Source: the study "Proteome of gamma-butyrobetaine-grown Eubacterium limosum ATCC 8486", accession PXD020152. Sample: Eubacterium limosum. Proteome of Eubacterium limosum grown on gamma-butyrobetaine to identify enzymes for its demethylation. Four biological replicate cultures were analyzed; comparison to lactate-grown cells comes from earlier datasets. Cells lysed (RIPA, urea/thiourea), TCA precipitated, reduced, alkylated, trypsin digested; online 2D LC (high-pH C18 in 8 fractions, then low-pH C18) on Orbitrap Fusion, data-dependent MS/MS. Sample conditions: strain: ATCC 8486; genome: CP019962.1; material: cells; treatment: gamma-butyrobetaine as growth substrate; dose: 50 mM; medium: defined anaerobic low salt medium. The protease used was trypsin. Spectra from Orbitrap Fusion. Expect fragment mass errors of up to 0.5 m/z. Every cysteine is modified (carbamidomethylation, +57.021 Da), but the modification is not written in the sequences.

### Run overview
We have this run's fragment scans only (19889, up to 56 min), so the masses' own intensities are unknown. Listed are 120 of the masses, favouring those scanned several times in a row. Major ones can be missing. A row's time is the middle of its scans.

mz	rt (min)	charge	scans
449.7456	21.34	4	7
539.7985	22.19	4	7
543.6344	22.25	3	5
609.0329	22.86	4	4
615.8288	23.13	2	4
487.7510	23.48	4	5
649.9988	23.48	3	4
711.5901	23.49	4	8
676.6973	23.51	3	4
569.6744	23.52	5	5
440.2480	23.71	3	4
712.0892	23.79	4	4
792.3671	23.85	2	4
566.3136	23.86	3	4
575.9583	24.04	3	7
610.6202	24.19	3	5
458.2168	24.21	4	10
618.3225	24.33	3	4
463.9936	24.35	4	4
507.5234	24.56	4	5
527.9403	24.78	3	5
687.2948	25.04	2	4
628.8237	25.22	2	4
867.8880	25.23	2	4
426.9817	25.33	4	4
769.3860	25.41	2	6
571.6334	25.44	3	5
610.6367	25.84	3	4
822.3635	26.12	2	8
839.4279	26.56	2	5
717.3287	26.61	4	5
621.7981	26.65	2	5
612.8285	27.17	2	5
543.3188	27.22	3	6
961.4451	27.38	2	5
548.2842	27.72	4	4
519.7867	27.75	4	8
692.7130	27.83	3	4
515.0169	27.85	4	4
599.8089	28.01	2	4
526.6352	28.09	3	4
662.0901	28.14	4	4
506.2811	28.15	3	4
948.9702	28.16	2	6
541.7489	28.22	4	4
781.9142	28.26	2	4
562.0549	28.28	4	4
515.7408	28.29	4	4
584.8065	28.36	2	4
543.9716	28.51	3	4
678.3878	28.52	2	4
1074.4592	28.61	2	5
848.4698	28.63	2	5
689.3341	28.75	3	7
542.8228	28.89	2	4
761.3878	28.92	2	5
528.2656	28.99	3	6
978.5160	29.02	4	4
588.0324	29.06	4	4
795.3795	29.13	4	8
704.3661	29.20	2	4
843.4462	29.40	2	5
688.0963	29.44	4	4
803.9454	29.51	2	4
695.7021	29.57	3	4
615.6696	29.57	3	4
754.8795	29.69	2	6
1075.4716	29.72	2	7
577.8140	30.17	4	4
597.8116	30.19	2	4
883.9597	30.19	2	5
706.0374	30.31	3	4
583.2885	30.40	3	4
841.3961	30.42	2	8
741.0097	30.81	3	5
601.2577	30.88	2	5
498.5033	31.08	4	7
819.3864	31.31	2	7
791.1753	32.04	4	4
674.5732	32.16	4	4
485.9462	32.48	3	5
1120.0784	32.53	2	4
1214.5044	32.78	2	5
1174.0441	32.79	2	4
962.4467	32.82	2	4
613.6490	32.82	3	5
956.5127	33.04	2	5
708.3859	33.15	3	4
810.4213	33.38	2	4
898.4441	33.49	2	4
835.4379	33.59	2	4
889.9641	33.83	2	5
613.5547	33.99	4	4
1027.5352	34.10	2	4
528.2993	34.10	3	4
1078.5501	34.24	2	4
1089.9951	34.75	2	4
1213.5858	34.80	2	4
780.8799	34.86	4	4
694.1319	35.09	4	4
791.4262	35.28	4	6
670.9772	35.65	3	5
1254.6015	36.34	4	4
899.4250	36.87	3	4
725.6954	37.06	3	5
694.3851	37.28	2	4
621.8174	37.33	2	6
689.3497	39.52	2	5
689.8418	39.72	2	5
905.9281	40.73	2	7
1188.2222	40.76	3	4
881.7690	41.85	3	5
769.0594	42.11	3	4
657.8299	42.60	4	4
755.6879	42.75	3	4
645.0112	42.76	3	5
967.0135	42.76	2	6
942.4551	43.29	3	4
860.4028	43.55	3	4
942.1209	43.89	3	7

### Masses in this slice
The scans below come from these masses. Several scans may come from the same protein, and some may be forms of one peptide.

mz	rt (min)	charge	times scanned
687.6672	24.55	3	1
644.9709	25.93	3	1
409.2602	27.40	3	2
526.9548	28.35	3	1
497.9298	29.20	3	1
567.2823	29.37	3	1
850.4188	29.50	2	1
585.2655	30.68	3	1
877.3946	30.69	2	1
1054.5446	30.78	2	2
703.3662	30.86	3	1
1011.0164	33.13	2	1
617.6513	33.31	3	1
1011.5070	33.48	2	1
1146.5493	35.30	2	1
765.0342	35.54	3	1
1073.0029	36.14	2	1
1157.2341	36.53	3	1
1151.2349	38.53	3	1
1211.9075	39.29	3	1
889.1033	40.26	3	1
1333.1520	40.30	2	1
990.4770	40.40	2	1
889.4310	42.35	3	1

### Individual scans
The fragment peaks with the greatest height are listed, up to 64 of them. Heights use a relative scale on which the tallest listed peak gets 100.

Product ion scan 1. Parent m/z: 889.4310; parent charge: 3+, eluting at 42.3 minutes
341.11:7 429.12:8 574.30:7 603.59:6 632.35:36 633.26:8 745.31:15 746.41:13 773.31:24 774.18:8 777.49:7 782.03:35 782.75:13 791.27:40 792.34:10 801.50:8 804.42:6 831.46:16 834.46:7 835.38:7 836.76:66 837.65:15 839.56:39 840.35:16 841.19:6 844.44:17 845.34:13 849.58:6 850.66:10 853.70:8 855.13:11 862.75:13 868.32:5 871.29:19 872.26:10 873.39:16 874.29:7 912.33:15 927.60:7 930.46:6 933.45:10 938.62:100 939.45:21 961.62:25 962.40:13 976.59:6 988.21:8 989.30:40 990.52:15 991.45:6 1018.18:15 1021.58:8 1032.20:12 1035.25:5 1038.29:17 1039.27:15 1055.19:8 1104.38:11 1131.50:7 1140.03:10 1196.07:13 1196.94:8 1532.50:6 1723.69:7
Sequence: NFN(deam)DVTVVVDPEDYDVVLNELEK
How sure: low
Next best: N(deam)FNDVTVVVDPEDYDVVLNELEK, low
Localization is not certain.
Peak assignments (first sequence):
  938.62 y16^2
  791.27 b7
  989.30 b9
  839.56 y14^2
  632.35 y5
  782.03 y13^2
  961.62 b17^2
  844.44 y7
  1038.29 y18^2
  873.39 b8-17
  745.31 y6
  1018.18 b18^2
  912.33 b16^2
  1196.07 b21^2
  862.75 b15^2
  1104.38 b10
  792.34 b7+i
  633.26 y5+i
  988.21 y17^2
  874.29 b8-17+i
  1723.69 b15

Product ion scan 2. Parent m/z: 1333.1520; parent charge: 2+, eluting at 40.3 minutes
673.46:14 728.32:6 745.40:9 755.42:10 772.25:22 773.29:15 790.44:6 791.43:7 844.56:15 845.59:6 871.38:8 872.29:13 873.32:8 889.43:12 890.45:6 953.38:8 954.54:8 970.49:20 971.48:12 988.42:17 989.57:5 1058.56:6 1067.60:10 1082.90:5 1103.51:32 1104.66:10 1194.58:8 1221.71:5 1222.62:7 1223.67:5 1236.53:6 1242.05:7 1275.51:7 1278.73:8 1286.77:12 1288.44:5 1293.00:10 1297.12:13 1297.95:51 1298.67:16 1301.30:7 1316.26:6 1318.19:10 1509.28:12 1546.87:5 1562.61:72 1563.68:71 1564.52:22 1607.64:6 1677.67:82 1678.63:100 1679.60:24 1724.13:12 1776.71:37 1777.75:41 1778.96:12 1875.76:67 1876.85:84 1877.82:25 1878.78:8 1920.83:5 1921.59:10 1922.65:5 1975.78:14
Sequence: NFNDVTVVVDPEDYDVVLNELEK
How sure: high
Next best: none in contention
Peak assignments:
  1678.63 y14+i
  1876.85 y16+i
  1677.67 y14
  1562.61 y13
  1563.68 y13+i
  1875.76 y16
  1777.75 y15+i
  1776.71 y15
  1103.51 b10
  772.25 b7-18
  970.49 b9-18
  988.42 b9
  844.56 y7
  872.29 b8-17
  889.43 b8
  1104.66 b10+i
  745.40 y6
  871.38 b8-18
  873.32 b8-17+i
  845.59 y7+i
  1607.64 b14
  1058.56 y9
  790.44 b7
  728.32 y6-17
  890.45 b8+i
  989.57 b9+i
  1221.71 y10
  1920.83 b17

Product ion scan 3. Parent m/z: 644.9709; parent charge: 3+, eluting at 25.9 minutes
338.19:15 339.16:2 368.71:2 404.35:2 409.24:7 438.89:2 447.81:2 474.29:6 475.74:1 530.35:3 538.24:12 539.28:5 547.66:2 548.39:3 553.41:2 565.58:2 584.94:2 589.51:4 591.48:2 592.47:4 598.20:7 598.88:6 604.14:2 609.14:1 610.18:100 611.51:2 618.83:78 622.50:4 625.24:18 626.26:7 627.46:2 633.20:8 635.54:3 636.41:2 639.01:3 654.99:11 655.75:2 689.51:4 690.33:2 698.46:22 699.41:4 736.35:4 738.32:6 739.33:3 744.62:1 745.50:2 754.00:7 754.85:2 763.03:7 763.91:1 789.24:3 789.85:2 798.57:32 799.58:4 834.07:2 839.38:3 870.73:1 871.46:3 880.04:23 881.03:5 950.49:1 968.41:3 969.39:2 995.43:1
Sequence: HANPCGVASAETISEAYR
How sure: very high
Next best: none in contention
Peak assignments:
  798.57 b16^2
  880.04 b17^2
  698.46 b14^2
  625.24 y5
  338.19 y2
  538.24 y4
  654.99 b13^2
  409.24 y3
  626.26 y5+i
  763.03 b15^2
  738.32 y6
  539.28 y4+i
  736.35 b7
  968.41 y8
  839.38 y7
  739.33 y6+i
  447.81 b9^2
  969.39 y8+i

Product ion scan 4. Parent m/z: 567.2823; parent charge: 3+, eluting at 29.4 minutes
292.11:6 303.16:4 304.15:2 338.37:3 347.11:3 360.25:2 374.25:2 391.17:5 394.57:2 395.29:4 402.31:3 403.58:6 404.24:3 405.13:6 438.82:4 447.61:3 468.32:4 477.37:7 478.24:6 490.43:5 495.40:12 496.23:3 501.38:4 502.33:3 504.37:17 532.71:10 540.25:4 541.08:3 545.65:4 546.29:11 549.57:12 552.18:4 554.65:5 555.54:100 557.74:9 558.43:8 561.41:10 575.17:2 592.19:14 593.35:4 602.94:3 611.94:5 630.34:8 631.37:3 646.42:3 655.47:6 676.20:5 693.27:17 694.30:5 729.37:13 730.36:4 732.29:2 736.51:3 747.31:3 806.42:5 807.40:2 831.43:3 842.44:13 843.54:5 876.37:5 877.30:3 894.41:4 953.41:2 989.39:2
Sequence: EDKNFLFLTNSSER
How sure: very high
Next best: none in contention
Peak assignments:
  504.37 b8^2
  693.27 y6
  592.19 y5
  729.37 b6-18
  495.40 b8-18^2
  561.41 p-18^3
  694.30 y6+i
  391.17 y3
  806.42 y7
  593.35 y5+i
  894.41 b7
  747.31 b6
  807.40 y7+i
  953.41 y8

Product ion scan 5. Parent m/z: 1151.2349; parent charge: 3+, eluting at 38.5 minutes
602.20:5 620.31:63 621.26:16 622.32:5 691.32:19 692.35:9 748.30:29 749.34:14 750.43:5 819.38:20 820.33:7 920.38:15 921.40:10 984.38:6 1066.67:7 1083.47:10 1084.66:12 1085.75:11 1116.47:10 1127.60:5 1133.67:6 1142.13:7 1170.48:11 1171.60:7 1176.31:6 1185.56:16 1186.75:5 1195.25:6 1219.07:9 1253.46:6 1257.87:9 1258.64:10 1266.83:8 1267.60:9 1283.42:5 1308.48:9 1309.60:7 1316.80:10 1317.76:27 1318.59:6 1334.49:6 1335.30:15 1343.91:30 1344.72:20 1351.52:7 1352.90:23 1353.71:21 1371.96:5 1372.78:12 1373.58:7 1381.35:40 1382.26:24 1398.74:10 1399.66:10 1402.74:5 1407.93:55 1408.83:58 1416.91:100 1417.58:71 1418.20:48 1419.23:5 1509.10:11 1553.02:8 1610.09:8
Sequence: DLETMNALVDPNKAEIVLSDISYTAGAPSSDSK
How sure: high
Next best: none in contention
Peak assignments:
  1416.91 b27^2
  620.31 y6
  1407.93 b27-18^2
  1381.35 b26^2
  748.30 y8
  1352.90 b25^2
  819.38 y9
  691.32 y7
  1185.56 b22^2
  621.26 y6+i
  920.38 y10
  749.34 y8+i
  1170.48 y12
  1509.10 b29^2
  1398.74 y14
  1083.47 y11
  921.40 y10+i
  1399.66 y14+i
  692.35 y7+i
  1610.09 b31^2
  1266.83 b23^2
  820.33 y9+i
  1171.60 y12+i
  602.20 y6-18

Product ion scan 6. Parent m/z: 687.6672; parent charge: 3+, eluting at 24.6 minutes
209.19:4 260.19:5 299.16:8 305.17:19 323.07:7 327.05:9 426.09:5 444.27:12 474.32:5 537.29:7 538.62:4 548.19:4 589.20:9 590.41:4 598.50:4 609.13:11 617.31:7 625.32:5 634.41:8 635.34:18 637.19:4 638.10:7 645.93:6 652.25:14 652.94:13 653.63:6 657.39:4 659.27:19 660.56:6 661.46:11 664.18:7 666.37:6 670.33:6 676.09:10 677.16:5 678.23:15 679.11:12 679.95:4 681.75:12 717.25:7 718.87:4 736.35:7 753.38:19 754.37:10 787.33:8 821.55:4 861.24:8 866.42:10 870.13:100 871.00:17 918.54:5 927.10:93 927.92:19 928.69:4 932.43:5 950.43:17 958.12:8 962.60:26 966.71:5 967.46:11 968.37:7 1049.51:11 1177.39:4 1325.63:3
Against scan 3, the neutral mass is about 128.09 Da heavier. Shifted by that mass: scan 3's y3 to 537.29 (y4 here), y4 to 666.37 (y5 here), y5 to 753.38 (y6 here), y6 to 866.42 (y7 here), y7 to 967.46 (y8 here).
Sequence: HANPCGVASAETISEAYRK
How sure: very high
Next best: none in contention
Peak assignments:
  870.13 y16^2
  927.10 y17^2
  962.60 y18^2
  305.17 b3-18
  753.38 y6
  950.43 y8-17
  681.75 p-18^3
  609.13 a6
  967.46 y8
  866.42 y7
  754.37 y6+i
  589.20 b12-18^2
  958.12 b18^2
  537.29 y4
  323.07 b3
  968.37 y8+i
  666.37 y5
  209.19 b2
  821.55 y15^2
  637.19 b6
  598.50 b12^2
  1177.39 b12-18
  1325.63 y12

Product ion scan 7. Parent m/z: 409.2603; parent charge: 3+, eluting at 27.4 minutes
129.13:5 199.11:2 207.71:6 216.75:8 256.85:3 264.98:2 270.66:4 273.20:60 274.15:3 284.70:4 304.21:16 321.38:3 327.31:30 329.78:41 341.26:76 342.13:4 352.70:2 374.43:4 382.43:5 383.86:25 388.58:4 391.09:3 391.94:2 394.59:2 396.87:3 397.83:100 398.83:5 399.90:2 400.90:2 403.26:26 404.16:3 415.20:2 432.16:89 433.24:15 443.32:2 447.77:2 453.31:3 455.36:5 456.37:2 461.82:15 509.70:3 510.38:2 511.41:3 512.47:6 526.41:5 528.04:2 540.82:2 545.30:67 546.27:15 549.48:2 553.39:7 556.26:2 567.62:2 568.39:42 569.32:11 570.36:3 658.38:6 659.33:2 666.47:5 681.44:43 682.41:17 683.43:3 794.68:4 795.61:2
Sequence: KVLGGLLIQER
How sure: very high
Next best: none in contention
Peak assignments:
  397.83 b8^2
  432.16 y3
  341.26 b3 or b7^2
  545.30 y4
  273.20 y4^2
  681.44 b7
  568.39 b6
  329.78 y5^2
  403.26 p-18^3
  682.41 b7+i
  304.21 y2
  433.24 y3+i
  461.82 b9^2
  546.27 y4+i
  569.32 b6+i
  658.38 y5
  526.41 b10^2
  455.36 b5
  284.70 b6^2
  794.68 b8
  659.33 y5+i
  795.61 b8+i
  456.37 b5+i

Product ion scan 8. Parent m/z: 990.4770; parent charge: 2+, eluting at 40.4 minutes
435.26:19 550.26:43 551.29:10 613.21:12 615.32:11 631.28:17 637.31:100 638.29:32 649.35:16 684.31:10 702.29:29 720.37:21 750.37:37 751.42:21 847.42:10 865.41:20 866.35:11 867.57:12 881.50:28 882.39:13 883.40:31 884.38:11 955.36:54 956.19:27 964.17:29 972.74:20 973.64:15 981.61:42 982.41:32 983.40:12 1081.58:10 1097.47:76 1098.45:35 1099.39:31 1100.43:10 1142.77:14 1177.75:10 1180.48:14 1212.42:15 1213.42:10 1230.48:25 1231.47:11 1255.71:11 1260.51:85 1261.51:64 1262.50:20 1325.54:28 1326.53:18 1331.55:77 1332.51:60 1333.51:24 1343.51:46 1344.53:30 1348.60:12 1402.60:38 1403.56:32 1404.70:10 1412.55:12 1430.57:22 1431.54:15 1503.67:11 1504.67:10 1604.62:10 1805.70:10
Sequence: VFETTAAYDTMISDFLR
How sure: very high
Next best: none in contention
Peak assignments:
  637.31 y5
  1260.51 y10
  1331.55 y11
  1097.47 y9
  1261.51 y10+i
  1332.51 y11+i
  1343.51 b12
  550.26 y4
  981.61 p-18^2
  1402.60 y12
  750.37 y6
  1098.45 y9+i
  982.41 y8
  638.29 y5+i
  1403.56 y12+i
  883.40 b8
  1344.53 b12+i
  702.29 b7-18
  1325.54 b12-18
  881.50 y7
  1230.48 b11
  1430.57 b13
  720.37 b7
  751.42 y6+i
  865.41 b8-18
  435.26 y3
  1326.53 b12-18+i
  631.28 b6-18
  649.35 b6
  1431.54 b13+i
  1212.42 b11-18
  882.39 y7+i
  867.57 y15^2
  983.40 y8+i
  1412.55 b13-18
  884.38 b8+i
  1231.47 b11+i
  866.35 b8-18+i
  1503.67 y13
  1604.62 y14
  1213.42 b11-18+i
  1805.70 b16
  1504.67 y13+i
  551.29 y4+i

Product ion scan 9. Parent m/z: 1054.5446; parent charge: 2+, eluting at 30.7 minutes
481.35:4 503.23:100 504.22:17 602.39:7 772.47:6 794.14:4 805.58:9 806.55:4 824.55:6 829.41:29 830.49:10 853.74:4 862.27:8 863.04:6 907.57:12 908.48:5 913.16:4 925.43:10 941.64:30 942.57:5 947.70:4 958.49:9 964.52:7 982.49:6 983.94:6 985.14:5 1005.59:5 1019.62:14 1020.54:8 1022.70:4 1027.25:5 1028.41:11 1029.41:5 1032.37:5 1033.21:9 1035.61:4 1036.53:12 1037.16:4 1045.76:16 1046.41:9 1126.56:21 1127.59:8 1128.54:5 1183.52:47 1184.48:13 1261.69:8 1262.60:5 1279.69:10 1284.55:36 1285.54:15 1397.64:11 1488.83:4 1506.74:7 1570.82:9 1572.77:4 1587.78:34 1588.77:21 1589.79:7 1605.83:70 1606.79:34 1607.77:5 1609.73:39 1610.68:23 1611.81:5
Sequence: LIGTNPDLTGPAEGGLVPACR
How sure: very high
Next best: none in contention
Peak assignments:
  503.23 y4
  1605.83 b17
  1183.52 y12
  1609.73 y16
  1284.55 y13
  1587.78 b17-18
  1606.79 b17+i
  941.64 y19^2
  829.41 y8
  1610.68 y16+i
  1126.56 y11
  504.22 y4+i
  1045.76 p-18^2
  1285.54 y13+i
  1184.48 y12+i
  907.57 b9-18
  1397.64 y14
  925.43 b9
  830.49 y8+i
  1279.69 b13
  958.49 y9
  805.58 y16^2
  1261.69 b13-18
  1127.59 y11+i
  964.52 b10-18
  602.39 y5
  1506.74 b16
  824.55 b8
  982.49 b10
  772.47 y7
  481.35 b5-18
  913.16 y18^2
  1488.83 b16-18

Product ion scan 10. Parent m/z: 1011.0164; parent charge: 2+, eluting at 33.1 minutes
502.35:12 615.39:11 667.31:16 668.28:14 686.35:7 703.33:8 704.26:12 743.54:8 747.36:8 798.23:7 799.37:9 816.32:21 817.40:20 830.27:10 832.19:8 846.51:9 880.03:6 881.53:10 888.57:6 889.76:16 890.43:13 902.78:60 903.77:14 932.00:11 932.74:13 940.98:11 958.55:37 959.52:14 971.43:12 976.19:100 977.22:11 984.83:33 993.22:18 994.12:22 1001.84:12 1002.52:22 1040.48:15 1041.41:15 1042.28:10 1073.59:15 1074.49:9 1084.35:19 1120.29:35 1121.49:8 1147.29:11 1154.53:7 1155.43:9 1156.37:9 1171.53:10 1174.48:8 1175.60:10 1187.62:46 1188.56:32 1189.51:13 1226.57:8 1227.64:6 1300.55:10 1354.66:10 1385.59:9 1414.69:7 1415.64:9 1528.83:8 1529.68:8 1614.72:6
Sequence: ELSYNNINDTNGALEILK
How sure: very high
Next best: none in contention
Peak assignments:
  1187.62 y11
  958.55 y9
  1188.56 y11+i
  816.32 b7-18
  1073.59 y10
  959.52 y9+i
  502.35 y4
  1001.84 p-18^2
  704.26 b6-17
  615.39 y5
  1300.55 y12
  846.51 y15^2
  1074.49 y10+i
  1529.68 y14+i
  703.33 b6-18
  743.54 y7
  1528.83 y14
  1414.69 y13
  686.35 y6

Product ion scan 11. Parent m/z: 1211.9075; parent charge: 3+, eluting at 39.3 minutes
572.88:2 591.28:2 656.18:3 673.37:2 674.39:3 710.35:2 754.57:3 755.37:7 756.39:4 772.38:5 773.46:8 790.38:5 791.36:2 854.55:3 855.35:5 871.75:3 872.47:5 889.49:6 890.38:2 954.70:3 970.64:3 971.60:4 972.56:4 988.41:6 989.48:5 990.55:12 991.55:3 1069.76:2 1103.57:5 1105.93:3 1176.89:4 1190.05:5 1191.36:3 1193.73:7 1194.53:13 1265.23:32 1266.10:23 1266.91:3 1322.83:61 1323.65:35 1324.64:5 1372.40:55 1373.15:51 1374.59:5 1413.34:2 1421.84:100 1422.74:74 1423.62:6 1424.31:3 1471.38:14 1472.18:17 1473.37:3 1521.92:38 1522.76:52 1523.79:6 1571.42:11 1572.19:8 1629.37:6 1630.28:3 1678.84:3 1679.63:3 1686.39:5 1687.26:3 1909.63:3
Sequence: NFNDVTVVVDPEDYDVVLNELEKDGATSYDTR selected as M+2
How sure: high
Next best: none in contention
Peak assignments:
  1421.84 y25^2
  1322.83 y23^2
  1372.40 y24^2
  1373.15 b24-18^2 or b24-17^2
  1521.92 y27^2
  1265.23 y22^2
  1471.38 y26^2
  1571.42 y28^2
  988.41 b9
  889.49 b8
  872.47 b8-17
  790.38 b7
  772.38 b7-18
  1103.57 b10
  1678.84 b30^2
  890.38 b8+i
  791.36 b7+i
  673.37 b6-18

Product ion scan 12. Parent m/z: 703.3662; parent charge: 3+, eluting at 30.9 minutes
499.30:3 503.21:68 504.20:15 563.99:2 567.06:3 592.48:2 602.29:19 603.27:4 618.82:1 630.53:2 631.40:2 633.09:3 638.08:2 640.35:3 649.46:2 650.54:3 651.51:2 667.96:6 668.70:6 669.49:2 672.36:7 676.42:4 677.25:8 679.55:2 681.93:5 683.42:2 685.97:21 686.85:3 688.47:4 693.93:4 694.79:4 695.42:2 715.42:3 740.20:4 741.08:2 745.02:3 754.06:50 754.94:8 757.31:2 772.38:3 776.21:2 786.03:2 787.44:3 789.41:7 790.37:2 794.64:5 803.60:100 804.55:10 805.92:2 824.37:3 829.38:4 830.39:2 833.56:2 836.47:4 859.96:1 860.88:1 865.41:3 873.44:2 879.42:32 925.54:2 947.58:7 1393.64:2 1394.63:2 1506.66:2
Same neutral mass as scan 9, at another charge and at about the same time. The peaks in common include scan 9's b8, y4, y5, y7 and y8.
Sequence: LIGTNPDLTGPAEGGLVPACR
How sure: very high
Next best: none in contention
Peak assignments:
  803.60 b17^2
  503.21 y4
  754.06 b16^2
  602.29 y5
  504.20 y4+i
  603.27 y5+i
  688.47 b15-18^2
  829.38 y8
  745.02 b16-18^2
  640.35 b13^2
  824.37 b8
  715.42 y6
  772.38 y7
  499.30 b5
  1394.63 b15+i
  1393.64 b15
  830.39 y8+i

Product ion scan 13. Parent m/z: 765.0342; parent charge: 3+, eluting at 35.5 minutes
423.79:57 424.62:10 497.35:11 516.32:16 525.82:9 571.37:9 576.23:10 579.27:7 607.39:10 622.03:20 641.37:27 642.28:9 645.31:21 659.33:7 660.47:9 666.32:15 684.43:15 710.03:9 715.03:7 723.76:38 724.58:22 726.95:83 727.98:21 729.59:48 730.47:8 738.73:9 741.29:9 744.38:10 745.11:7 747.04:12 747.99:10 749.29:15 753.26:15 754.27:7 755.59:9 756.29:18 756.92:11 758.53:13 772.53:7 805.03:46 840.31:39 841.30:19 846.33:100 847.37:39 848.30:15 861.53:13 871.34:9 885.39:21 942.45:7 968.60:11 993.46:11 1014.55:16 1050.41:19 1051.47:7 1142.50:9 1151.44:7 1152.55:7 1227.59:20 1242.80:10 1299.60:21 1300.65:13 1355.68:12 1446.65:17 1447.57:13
Sequence: EAGVDVIGVSDVTGFPECLDGR selected as M+1
How sure: high
Next best: none in contention
Peak assignments:
  846.33 y7
  726.95 y13^2
  423.79 y7^2
  805.03 y15^2
  847.37 y7+i
  840.31 b9
  723.76 b15^2
  641.37 b14-18^2
  1299.60 b14
  622.03 b13^2
  1050.41 y9
  841.30 b9+i
  1446.65 b15
  666.32 b7-18
  684.43 b7
  749.29 y6
  861.53 y16^2
  1300.65 b14+i
  1447.57 b15+i
  497.35 y8^2
  968.60 y18^2
  993.46 y8
  576.23 y10^2
  741.29 b8
  571.37 b12^2 or b6
  525.82 y9^2
  1051.47 y9+i
  772.53 b16^2
  1151.44 y10
  715.03 b15-18^2

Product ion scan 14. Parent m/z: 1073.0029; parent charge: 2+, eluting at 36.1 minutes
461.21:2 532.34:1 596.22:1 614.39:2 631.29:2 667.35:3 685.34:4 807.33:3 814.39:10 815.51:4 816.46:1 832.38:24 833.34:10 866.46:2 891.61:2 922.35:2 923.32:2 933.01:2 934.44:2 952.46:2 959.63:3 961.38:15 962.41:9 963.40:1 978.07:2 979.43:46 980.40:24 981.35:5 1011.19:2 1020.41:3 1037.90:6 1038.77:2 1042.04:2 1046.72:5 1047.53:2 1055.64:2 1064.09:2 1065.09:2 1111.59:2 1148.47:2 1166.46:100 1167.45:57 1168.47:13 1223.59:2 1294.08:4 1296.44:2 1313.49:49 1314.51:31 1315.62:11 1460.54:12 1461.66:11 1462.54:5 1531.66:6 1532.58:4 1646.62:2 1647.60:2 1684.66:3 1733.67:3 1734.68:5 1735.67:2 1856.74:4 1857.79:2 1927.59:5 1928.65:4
Sequence: GAVLASDAFFPFDDCATAAAK
How sure: very high
Next best: none in contention
Peak assignments:
  1166.46 y11
  1167.45 y11+i
  1313.49 y12
  979.43 b10
  1314.51 y12+i
  832.38 b9
  980.40 b10+i
  961.38 b10-18
  1460.54 y13
  1461.66 y13+i
  833.34 b9+i
  814.39 b9-18
  962.41 b10-18+i
  1531.66 y14
  1856.74 b18
  685.34 b8
  815.51 b9-18+i
  1532.58 y14+i
  667.35 b8-18
  1733.67 y16
  959.63 y18^2
  1684.66 b16
  807.33 y8
  1646.62 y15
  922.35 y9
  461.21 y5
  1647.60 y15+i
  1148.47 y11-18
  1857.79 b18+i
  1223.59 b12
  596.22 b7-18
  532.34 y6

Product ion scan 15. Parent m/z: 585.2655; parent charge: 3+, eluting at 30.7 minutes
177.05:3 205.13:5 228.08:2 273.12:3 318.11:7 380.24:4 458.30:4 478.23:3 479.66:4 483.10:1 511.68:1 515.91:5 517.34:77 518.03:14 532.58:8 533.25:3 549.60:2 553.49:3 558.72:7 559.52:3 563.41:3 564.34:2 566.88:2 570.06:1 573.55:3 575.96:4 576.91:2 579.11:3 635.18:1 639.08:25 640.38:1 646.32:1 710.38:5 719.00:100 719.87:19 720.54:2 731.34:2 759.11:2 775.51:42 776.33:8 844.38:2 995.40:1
Sequence: GFICDMDGVIYHGNR
How sure: very high
Next best: none in contention
Peak assignments:
  719.00 y12^2
  517.34 y13^3
  775.51 y13^2
  639.08 y11^2
  318.11 b3
  515.91 y9^2
  205.13 b2
  458.30 y8^2
  380.24 y6^2
  479.66 y12^3
  478.23 b4
  177.05 a2
  995.40 b9

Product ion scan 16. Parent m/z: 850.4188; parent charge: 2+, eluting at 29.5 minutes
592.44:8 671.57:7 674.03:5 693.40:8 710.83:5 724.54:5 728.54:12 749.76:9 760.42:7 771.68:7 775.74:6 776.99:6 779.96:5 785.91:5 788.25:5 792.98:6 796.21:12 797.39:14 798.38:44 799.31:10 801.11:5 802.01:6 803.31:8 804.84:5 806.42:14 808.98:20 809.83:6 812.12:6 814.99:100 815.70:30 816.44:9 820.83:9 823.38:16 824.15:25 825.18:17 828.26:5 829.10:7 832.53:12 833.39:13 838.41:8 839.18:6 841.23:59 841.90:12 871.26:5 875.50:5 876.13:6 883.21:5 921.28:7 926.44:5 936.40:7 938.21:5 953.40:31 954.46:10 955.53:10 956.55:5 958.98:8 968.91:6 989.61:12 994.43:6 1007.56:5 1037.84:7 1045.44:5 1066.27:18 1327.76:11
The same neutral mass as scan 4, at another charge and at about the same time. Shared peaks include scan 4's y5, y6, y7 and y8.
Sequence: EDKNFLFLTNSSER
How sure: very high
Next best: none in contention
Peak assignments:
  841.23 p-18^2
  953.40 y8
  806.42 y7
  728.54 y12^2
  989.61 b8-18
  1327.76 y11
  954.46 y8+i
  693.40 y6
  592.44 y5
  936.40 y8-17
  1007.56 b8

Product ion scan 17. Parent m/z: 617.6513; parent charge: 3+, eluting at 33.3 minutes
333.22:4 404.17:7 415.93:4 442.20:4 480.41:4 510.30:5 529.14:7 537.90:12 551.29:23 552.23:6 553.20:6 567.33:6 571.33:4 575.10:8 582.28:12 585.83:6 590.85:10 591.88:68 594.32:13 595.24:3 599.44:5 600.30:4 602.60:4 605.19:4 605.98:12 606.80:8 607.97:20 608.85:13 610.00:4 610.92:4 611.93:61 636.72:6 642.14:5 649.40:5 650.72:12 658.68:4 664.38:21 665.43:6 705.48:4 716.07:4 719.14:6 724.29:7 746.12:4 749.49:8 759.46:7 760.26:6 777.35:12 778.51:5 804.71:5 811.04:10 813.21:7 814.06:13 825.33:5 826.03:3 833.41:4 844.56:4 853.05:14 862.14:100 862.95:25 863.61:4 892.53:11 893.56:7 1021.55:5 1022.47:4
Sequence: KPTDKEMEDLLFAWK
How sure: very high
Next best: none in contention
Peak assignments:
  862.14 y14^2
  611.93 p-18^3
  551.29 y4
  664.38 y5
  853.05 b14^2 or y14-18^2
  594.32 b10^2
  537.90 b9^2
  777.35 y6
  650.72 b11^2
  892.53 y7
  575.10 y14^3
  893.56 y7+i
  404.17 y3
  665.43 y5+i
  1021.55 y8
  778.51 y6+i
  480.41 b8^2
  442.20 b4
  705.48 y11^2
  333.22 y2
  1022.47 y8+i

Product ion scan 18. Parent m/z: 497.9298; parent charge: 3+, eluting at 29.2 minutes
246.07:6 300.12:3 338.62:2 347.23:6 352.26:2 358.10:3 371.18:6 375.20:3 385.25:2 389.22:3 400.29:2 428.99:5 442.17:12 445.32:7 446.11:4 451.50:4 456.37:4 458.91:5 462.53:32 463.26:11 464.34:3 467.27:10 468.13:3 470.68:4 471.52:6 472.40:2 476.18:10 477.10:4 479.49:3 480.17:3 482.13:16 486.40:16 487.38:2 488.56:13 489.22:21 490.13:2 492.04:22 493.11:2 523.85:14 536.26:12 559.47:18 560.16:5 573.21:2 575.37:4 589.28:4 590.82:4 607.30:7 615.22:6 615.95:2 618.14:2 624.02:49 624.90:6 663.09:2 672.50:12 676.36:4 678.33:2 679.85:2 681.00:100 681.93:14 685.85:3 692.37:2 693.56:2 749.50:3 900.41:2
Sequence: MNEALKETLDSIK
How sure: very high
Next best: none in contention
Peak assignments:
  681.00 y12^2
  624.02 y11^2
  462.53 y4
  492.04 p-18^3
  559.47 y10^2 or b5
  523.85 y9^2
  467.27 y8^2
  246.07 b2
  676.36 y6
  575.37 y5
  375.20 b3

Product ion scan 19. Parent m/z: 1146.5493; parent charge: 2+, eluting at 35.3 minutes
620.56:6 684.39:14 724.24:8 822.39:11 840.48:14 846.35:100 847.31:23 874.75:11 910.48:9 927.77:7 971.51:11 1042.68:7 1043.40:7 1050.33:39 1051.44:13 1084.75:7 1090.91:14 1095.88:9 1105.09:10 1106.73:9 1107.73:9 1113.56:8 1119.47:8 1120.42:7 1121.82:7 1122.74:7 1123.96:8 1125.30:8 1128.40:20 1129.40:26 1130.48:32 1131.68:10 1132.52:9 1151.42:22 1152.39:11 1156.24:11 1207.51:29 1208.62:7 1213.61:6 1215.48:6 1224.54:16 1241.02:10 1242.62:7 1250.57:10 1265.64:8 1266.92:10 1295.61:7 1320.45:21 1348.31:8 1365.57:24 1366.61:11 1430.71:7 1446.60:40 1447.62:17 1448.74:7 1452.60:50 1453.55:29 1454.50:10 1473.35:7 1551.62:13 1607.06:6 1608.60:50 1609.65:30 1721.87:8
Sequence: EAGVDVIGVSDVTGFPECLDGR
How sure: very high
Next best: none in contention
Peak assignments:
  846.35 y7
  1452.60 y13
  1608.60 y15
  1446.60 b15
  1050.33 y9
  1609.65 y15+i
  1453.55 y13+i
  1365.57 y12
  847.31 y7+i
  1151.42 y10
  1447.62 b15+i
  1224.54 b13-18
  684.39 b7
  840.48 b9
  1051.44 y9+i
  1551.62 y14
  1366.61 y12+i
  1152.39 y10+i
  822.39 b9-18
  1250.57 y11
  1721.87 y16
  1113.56 a12
  724.24 b8-17
  1242.62 b13

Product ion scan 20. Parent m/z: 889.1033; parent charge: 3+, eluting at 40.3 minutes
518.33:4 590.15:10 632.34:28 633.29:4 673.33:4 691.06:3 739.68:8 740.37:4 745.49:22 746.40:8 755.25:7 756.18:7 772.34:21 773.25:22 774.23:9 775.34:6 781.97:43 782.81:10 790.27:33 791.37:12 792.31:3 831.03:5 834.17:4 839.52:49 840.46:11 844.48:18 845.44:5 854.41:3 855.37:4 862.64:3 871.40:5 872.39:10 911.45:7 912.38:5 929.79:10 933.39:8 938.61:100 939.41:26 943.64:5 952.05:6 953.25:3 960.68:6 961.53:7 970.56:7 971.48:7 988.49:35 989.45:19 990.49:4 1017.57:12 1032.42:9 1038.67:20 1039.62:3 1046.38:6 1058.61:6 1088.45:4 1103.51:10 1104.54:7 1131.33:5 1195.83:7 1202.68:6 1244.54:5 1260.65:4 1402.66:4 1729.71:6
The same neutral mass as scan 2, at another charge and at about the same time. Recurring here: scan 2's b7, b9, b10, y6, y7 and y9.
Sequence: NFNDVTVVVDPEDYDVVLNELEK
How sure: very high
Next best: none in contention
Peak assignments:
  938.61 y16^2
  839.52 y14^2
  781.97 y13^2
  988.49 b9
  790.27 b7
  632.34 y5
  745.49 y6
  772.34 b7-18
  1038.67 y18^2
  989.45 b9+i
  844.48 y7
  791.37 b7+i
  1017.57 b18^2
  590.15 b5
  1103.51 b10
  872.39 b8-17
  746.40 y6+i
  971.48 b9-17
  970.56 b9-18
  911.45 b16^2
  1104.54 b10+i
  1058.61 y9
  952.05 b17-18^2
  1202.68 y21^2
  871.40 b8-18
  943.64 y8
  845.44 y7+i
  673.33 b6-18
  518.33 y4
  633.29 y5+i

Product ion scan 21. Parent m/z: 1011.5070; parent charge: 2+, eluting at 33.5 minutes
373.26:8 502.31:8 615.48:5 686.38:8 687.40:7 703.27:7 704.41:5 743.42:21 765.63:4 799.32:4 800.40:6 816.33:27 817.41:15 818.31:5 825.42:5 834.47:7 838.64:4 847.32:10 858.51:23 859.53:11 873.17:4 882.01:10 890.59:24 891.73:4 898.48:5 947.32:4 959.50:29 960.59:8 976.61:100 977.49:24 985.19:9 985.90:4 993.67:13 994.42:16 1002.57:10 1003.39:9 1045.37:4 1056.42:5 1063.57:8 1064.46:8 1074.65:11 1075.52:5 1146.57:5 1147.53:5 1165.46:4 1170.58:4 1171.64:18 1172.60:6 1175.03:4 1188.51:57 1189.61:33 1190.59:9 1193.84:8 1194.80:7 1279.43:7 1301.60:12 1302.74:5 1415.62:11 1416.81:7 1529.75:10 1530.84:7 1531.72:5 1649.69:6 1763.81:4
Relative to scan 10, this peptide measures about 0.98 Da heavier. Recurring here: that scan's y4, y5, y6 and y7.
Sequence: ELSYNNINDTN(deam)GALEILK
How sure: very high
Next best: none in contention
Peak assignments:
  1188.51 y11
  1189.61 y11+i
  959.50 y9
  816.33 b7-18
  890.59 y16^2
  858.51 y8
  743.42 y7
  1171.64 y11-17
  1301.60 y12
  859.53 y8+i
  1074.65 y10
  1415.62 y13
  1002.57 p-18^2
  847.32 y15^2
  1529.75 y14
  686.38 y6
  1063.57 b9
  373.26 y3
  502.31 y4
  960.59 y9+i
  1530.84 y14+i
  703.27 b6-18
  1416.81 y13+i
  1279.43 b11
  834.47 b7
  1172.60 y11-17+i
  1649.69 b15
  1146.57 b10-18
  1302.74 y12+i
  1075.52 y10+i
  615.48 y5
  1056.42 y10-18
  1170.58 y11-18
  765.63 y14^2
  1045.37 b9-18

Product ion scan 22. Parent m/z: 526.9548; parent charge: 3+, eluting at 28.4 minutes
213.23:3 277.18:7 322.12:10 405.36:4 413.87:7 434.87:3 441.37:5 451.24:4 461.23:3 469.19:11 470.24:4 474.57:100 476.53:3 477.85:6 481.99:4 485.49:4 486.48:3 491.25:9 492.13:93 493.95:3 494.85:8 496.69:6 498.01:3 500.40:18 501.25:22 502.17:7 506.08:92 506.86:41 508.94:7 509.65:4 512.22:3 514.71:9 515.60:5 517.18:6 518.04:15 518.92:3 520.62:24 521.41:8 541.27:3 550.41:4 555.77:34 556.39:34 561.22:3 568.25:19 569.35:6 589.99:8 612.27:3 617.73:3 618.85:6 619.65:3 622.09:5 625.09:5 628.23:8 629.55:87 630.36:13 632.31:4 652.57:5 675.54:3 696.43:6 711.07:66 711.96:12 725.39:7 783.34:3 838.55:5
Sequence: SAYFVGKPNPLMVR
How sure: very high
Next best: none in contention
Peak assignments:
  474.57 y12^3
  506.08 y9^2
  629.55 y11^2
  711.07 y12^2
  555.77 y10^2
  501.25 y4-17
  568.25 b5
  500.40 y4-18
  469.19 b4
  322.12 b3
  413.87 y7^2
  502.17 y4-17+i
  569.35 b5+i
  477.85 y8^2
  470.24 b4+i

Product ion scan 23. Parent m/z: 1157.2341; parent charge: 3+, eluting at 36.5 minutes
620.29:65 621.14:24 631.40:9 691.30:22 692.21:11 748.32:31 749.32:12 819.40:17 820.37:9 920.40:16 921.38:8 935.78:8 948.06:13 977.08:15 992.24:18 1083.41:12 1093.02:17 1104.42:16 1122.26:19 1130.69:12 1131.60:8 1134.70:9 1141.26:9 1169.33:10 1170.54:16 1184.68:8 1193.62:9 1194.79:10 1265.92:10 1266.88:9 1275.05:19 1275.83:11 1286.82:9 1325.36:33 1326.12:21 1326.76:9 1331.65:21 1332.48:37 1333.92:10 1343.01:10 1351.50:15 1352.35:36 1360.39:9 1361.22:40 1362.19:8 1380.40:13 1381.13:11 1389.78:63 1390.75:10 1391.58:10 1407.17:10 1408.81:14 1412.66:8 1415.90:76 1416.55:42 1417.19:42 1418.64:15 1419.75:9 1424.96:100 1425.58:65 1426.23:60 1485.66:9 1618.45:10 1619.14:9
Sequence: DLETM(ox)NALVDPNKAEIVLSDISYTAGAPSSDSK selected as M+2
How sure: moderate
Next best: none in contention
Peak assignments:
  1424.96 b27^2
  1415.90 b27-18^2
  620.29 y6
  1325.36 b24^2
  748.32 y8
  621.14 y6+i
  691.30 y7
  992.24 b18^2
  1093.02 b20^2
  819.40 y9
  1170.54 y12
  920.40 y10
  1380.40 b26-18^2
  749.32 y8+i
  1083.41 y11
  692.21 y7+i
  820.37 y9+i
  1485.66 y15
  921.38 y10+i
  935.78 b17^2

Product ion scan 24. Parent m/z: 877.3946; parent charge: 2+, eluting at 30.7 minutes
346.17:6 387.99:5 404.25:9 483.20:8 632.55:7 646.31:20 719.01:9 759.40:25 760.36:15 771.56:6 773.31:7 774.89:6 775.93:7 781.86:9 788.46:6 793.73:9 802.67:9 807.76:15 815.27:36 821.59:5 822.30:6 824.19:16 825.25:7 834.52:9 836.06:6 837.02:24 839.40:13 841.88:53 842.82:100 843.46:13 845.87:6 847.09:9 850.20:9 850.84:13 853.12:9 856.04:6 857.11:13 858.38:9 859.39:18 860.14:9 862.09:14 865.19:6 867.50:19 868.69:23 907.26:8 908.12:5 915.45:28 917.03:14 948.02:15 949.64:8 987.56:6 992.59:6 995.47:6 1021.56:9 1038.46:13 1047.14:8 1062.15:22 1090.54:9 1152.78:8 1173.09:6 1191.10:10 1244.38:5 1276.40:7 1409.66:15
Sequence: GFICDMDGVIYHGNR
How sure: very high
Next best: none in contention
Peak assignments:
  915.45 y8
  759.40 y6
  868.69 p-18^2
  646.31 y5
  760.36 y6+i
  839.40 b7
  1090.54 b10-18
  719.01 y12^2
  858.38 y7
  483.20 y4
  1276.40 y11
  995.47 b9
  346.17 y3

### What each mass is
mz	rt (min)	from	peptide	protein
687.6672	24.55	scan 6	HANPCGVASAETISEAYRK	purH
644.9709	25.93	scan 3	HANPCGVASAETISEAYR	purH
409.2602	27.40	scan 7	KVLGGLLIQER	purH
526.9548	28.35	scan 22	SAYFVGKPNPLMVR	HAD-IIA family hydrolase (A0ABT5UTT3)
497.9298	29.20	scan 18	MNEALKETLDSIK	HAD-IIA family hydrolase (A0ABT5UTT3)
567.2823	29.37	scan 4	EDKNFLFLTNSSER	HAD-IIA family hydrolase (A0ABT5UTT3)
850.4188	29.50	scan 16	EDKNFLFLTNSSER	HAD-IIA family hydrolase (A0ABT5UTT3)
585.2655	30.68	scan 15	GFICDMDGVIYHGNR	HAD-IIA family hydrolase (A0ABT5UTT3)
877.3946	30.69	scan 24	GFICDMDGVIYHGNR	HAD-IIA family hydrolase (A0ABT5UTT3)
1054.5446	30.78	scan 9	LIGTNPDLTGPAEGGLVPACR	HAD-IIA family hydrolase (A0ABT5UTT3)
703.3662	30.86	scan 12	LIGTNPDLTGPAEGGLVPACR	HAD-IIA family hydrolase (A0ABT5UTT3)
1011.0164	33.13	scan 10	ELSYNNINDTNGALEILK	purH
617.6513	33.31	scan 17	KPTDKEMEDLLFAWK	purH
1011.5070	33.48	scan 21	ELSYNNINDTN(deam)GALEILK	purH
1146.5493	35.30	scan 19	EAGVDVIGVSDVTGFPECLDGR	purH
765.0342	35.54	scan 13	EAGVDVIGVSDVTGFPECLDGR selected as M+1	purH
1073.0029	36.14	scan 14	GAVLASDAFFPFDDCATAAAK	purH
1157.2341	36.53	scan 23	DLETM(ox)NALVDPNKAEIVLSDISYTAGAPSSDSK selected as M+2 (uncertain)	Lipoprotein (A0AAC9W2D7), if the peptide is right
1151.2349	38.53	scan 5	DLETMNALVDPNKAEIVLSDISYTAGAPSSDSK	Lipoprotein (A0AAC9W2D7)
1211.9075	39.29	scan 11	NFNDVTVVVDPEDYDVVLNELEKDGATSYDTR selected as M+2	purH
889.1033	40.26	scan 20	NFNDVTVVVDPEDYDVVLNELEK	purH
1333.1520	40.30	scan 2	NFNDVTVVVDPEDYDVVLNELEK	purH
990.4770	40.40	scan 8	VFETTAAYDTMISDFLR	purH
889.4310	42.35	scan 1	NFN(deam)DVTVVVDPEDYDVVLNELEK (site uncertain)	purH

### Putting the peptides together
- Scans 1, 2, 3, 6, 7, 8, 10, 11, 13, 14, 17, 19, 20 and 21: 10 peptides of Bifunctional purine biosynthesis protein PurH (purH, A0AAC9W3A8). These scans cover residues 39-60, 135-166, 173-189, 244-261, 274-292, 366-376, 391-405 and 450-470 of its 510 residues.
- Scans 4, 9, 12, 15, 16, 18, 22 and 24: 5 peptides of HAD-IIA family hydrolase (PTZ04_19165, A0ABT5UTT3). These scans cover residues 1-28, 43-56, 150-170 and 183-196 of its 263 residues.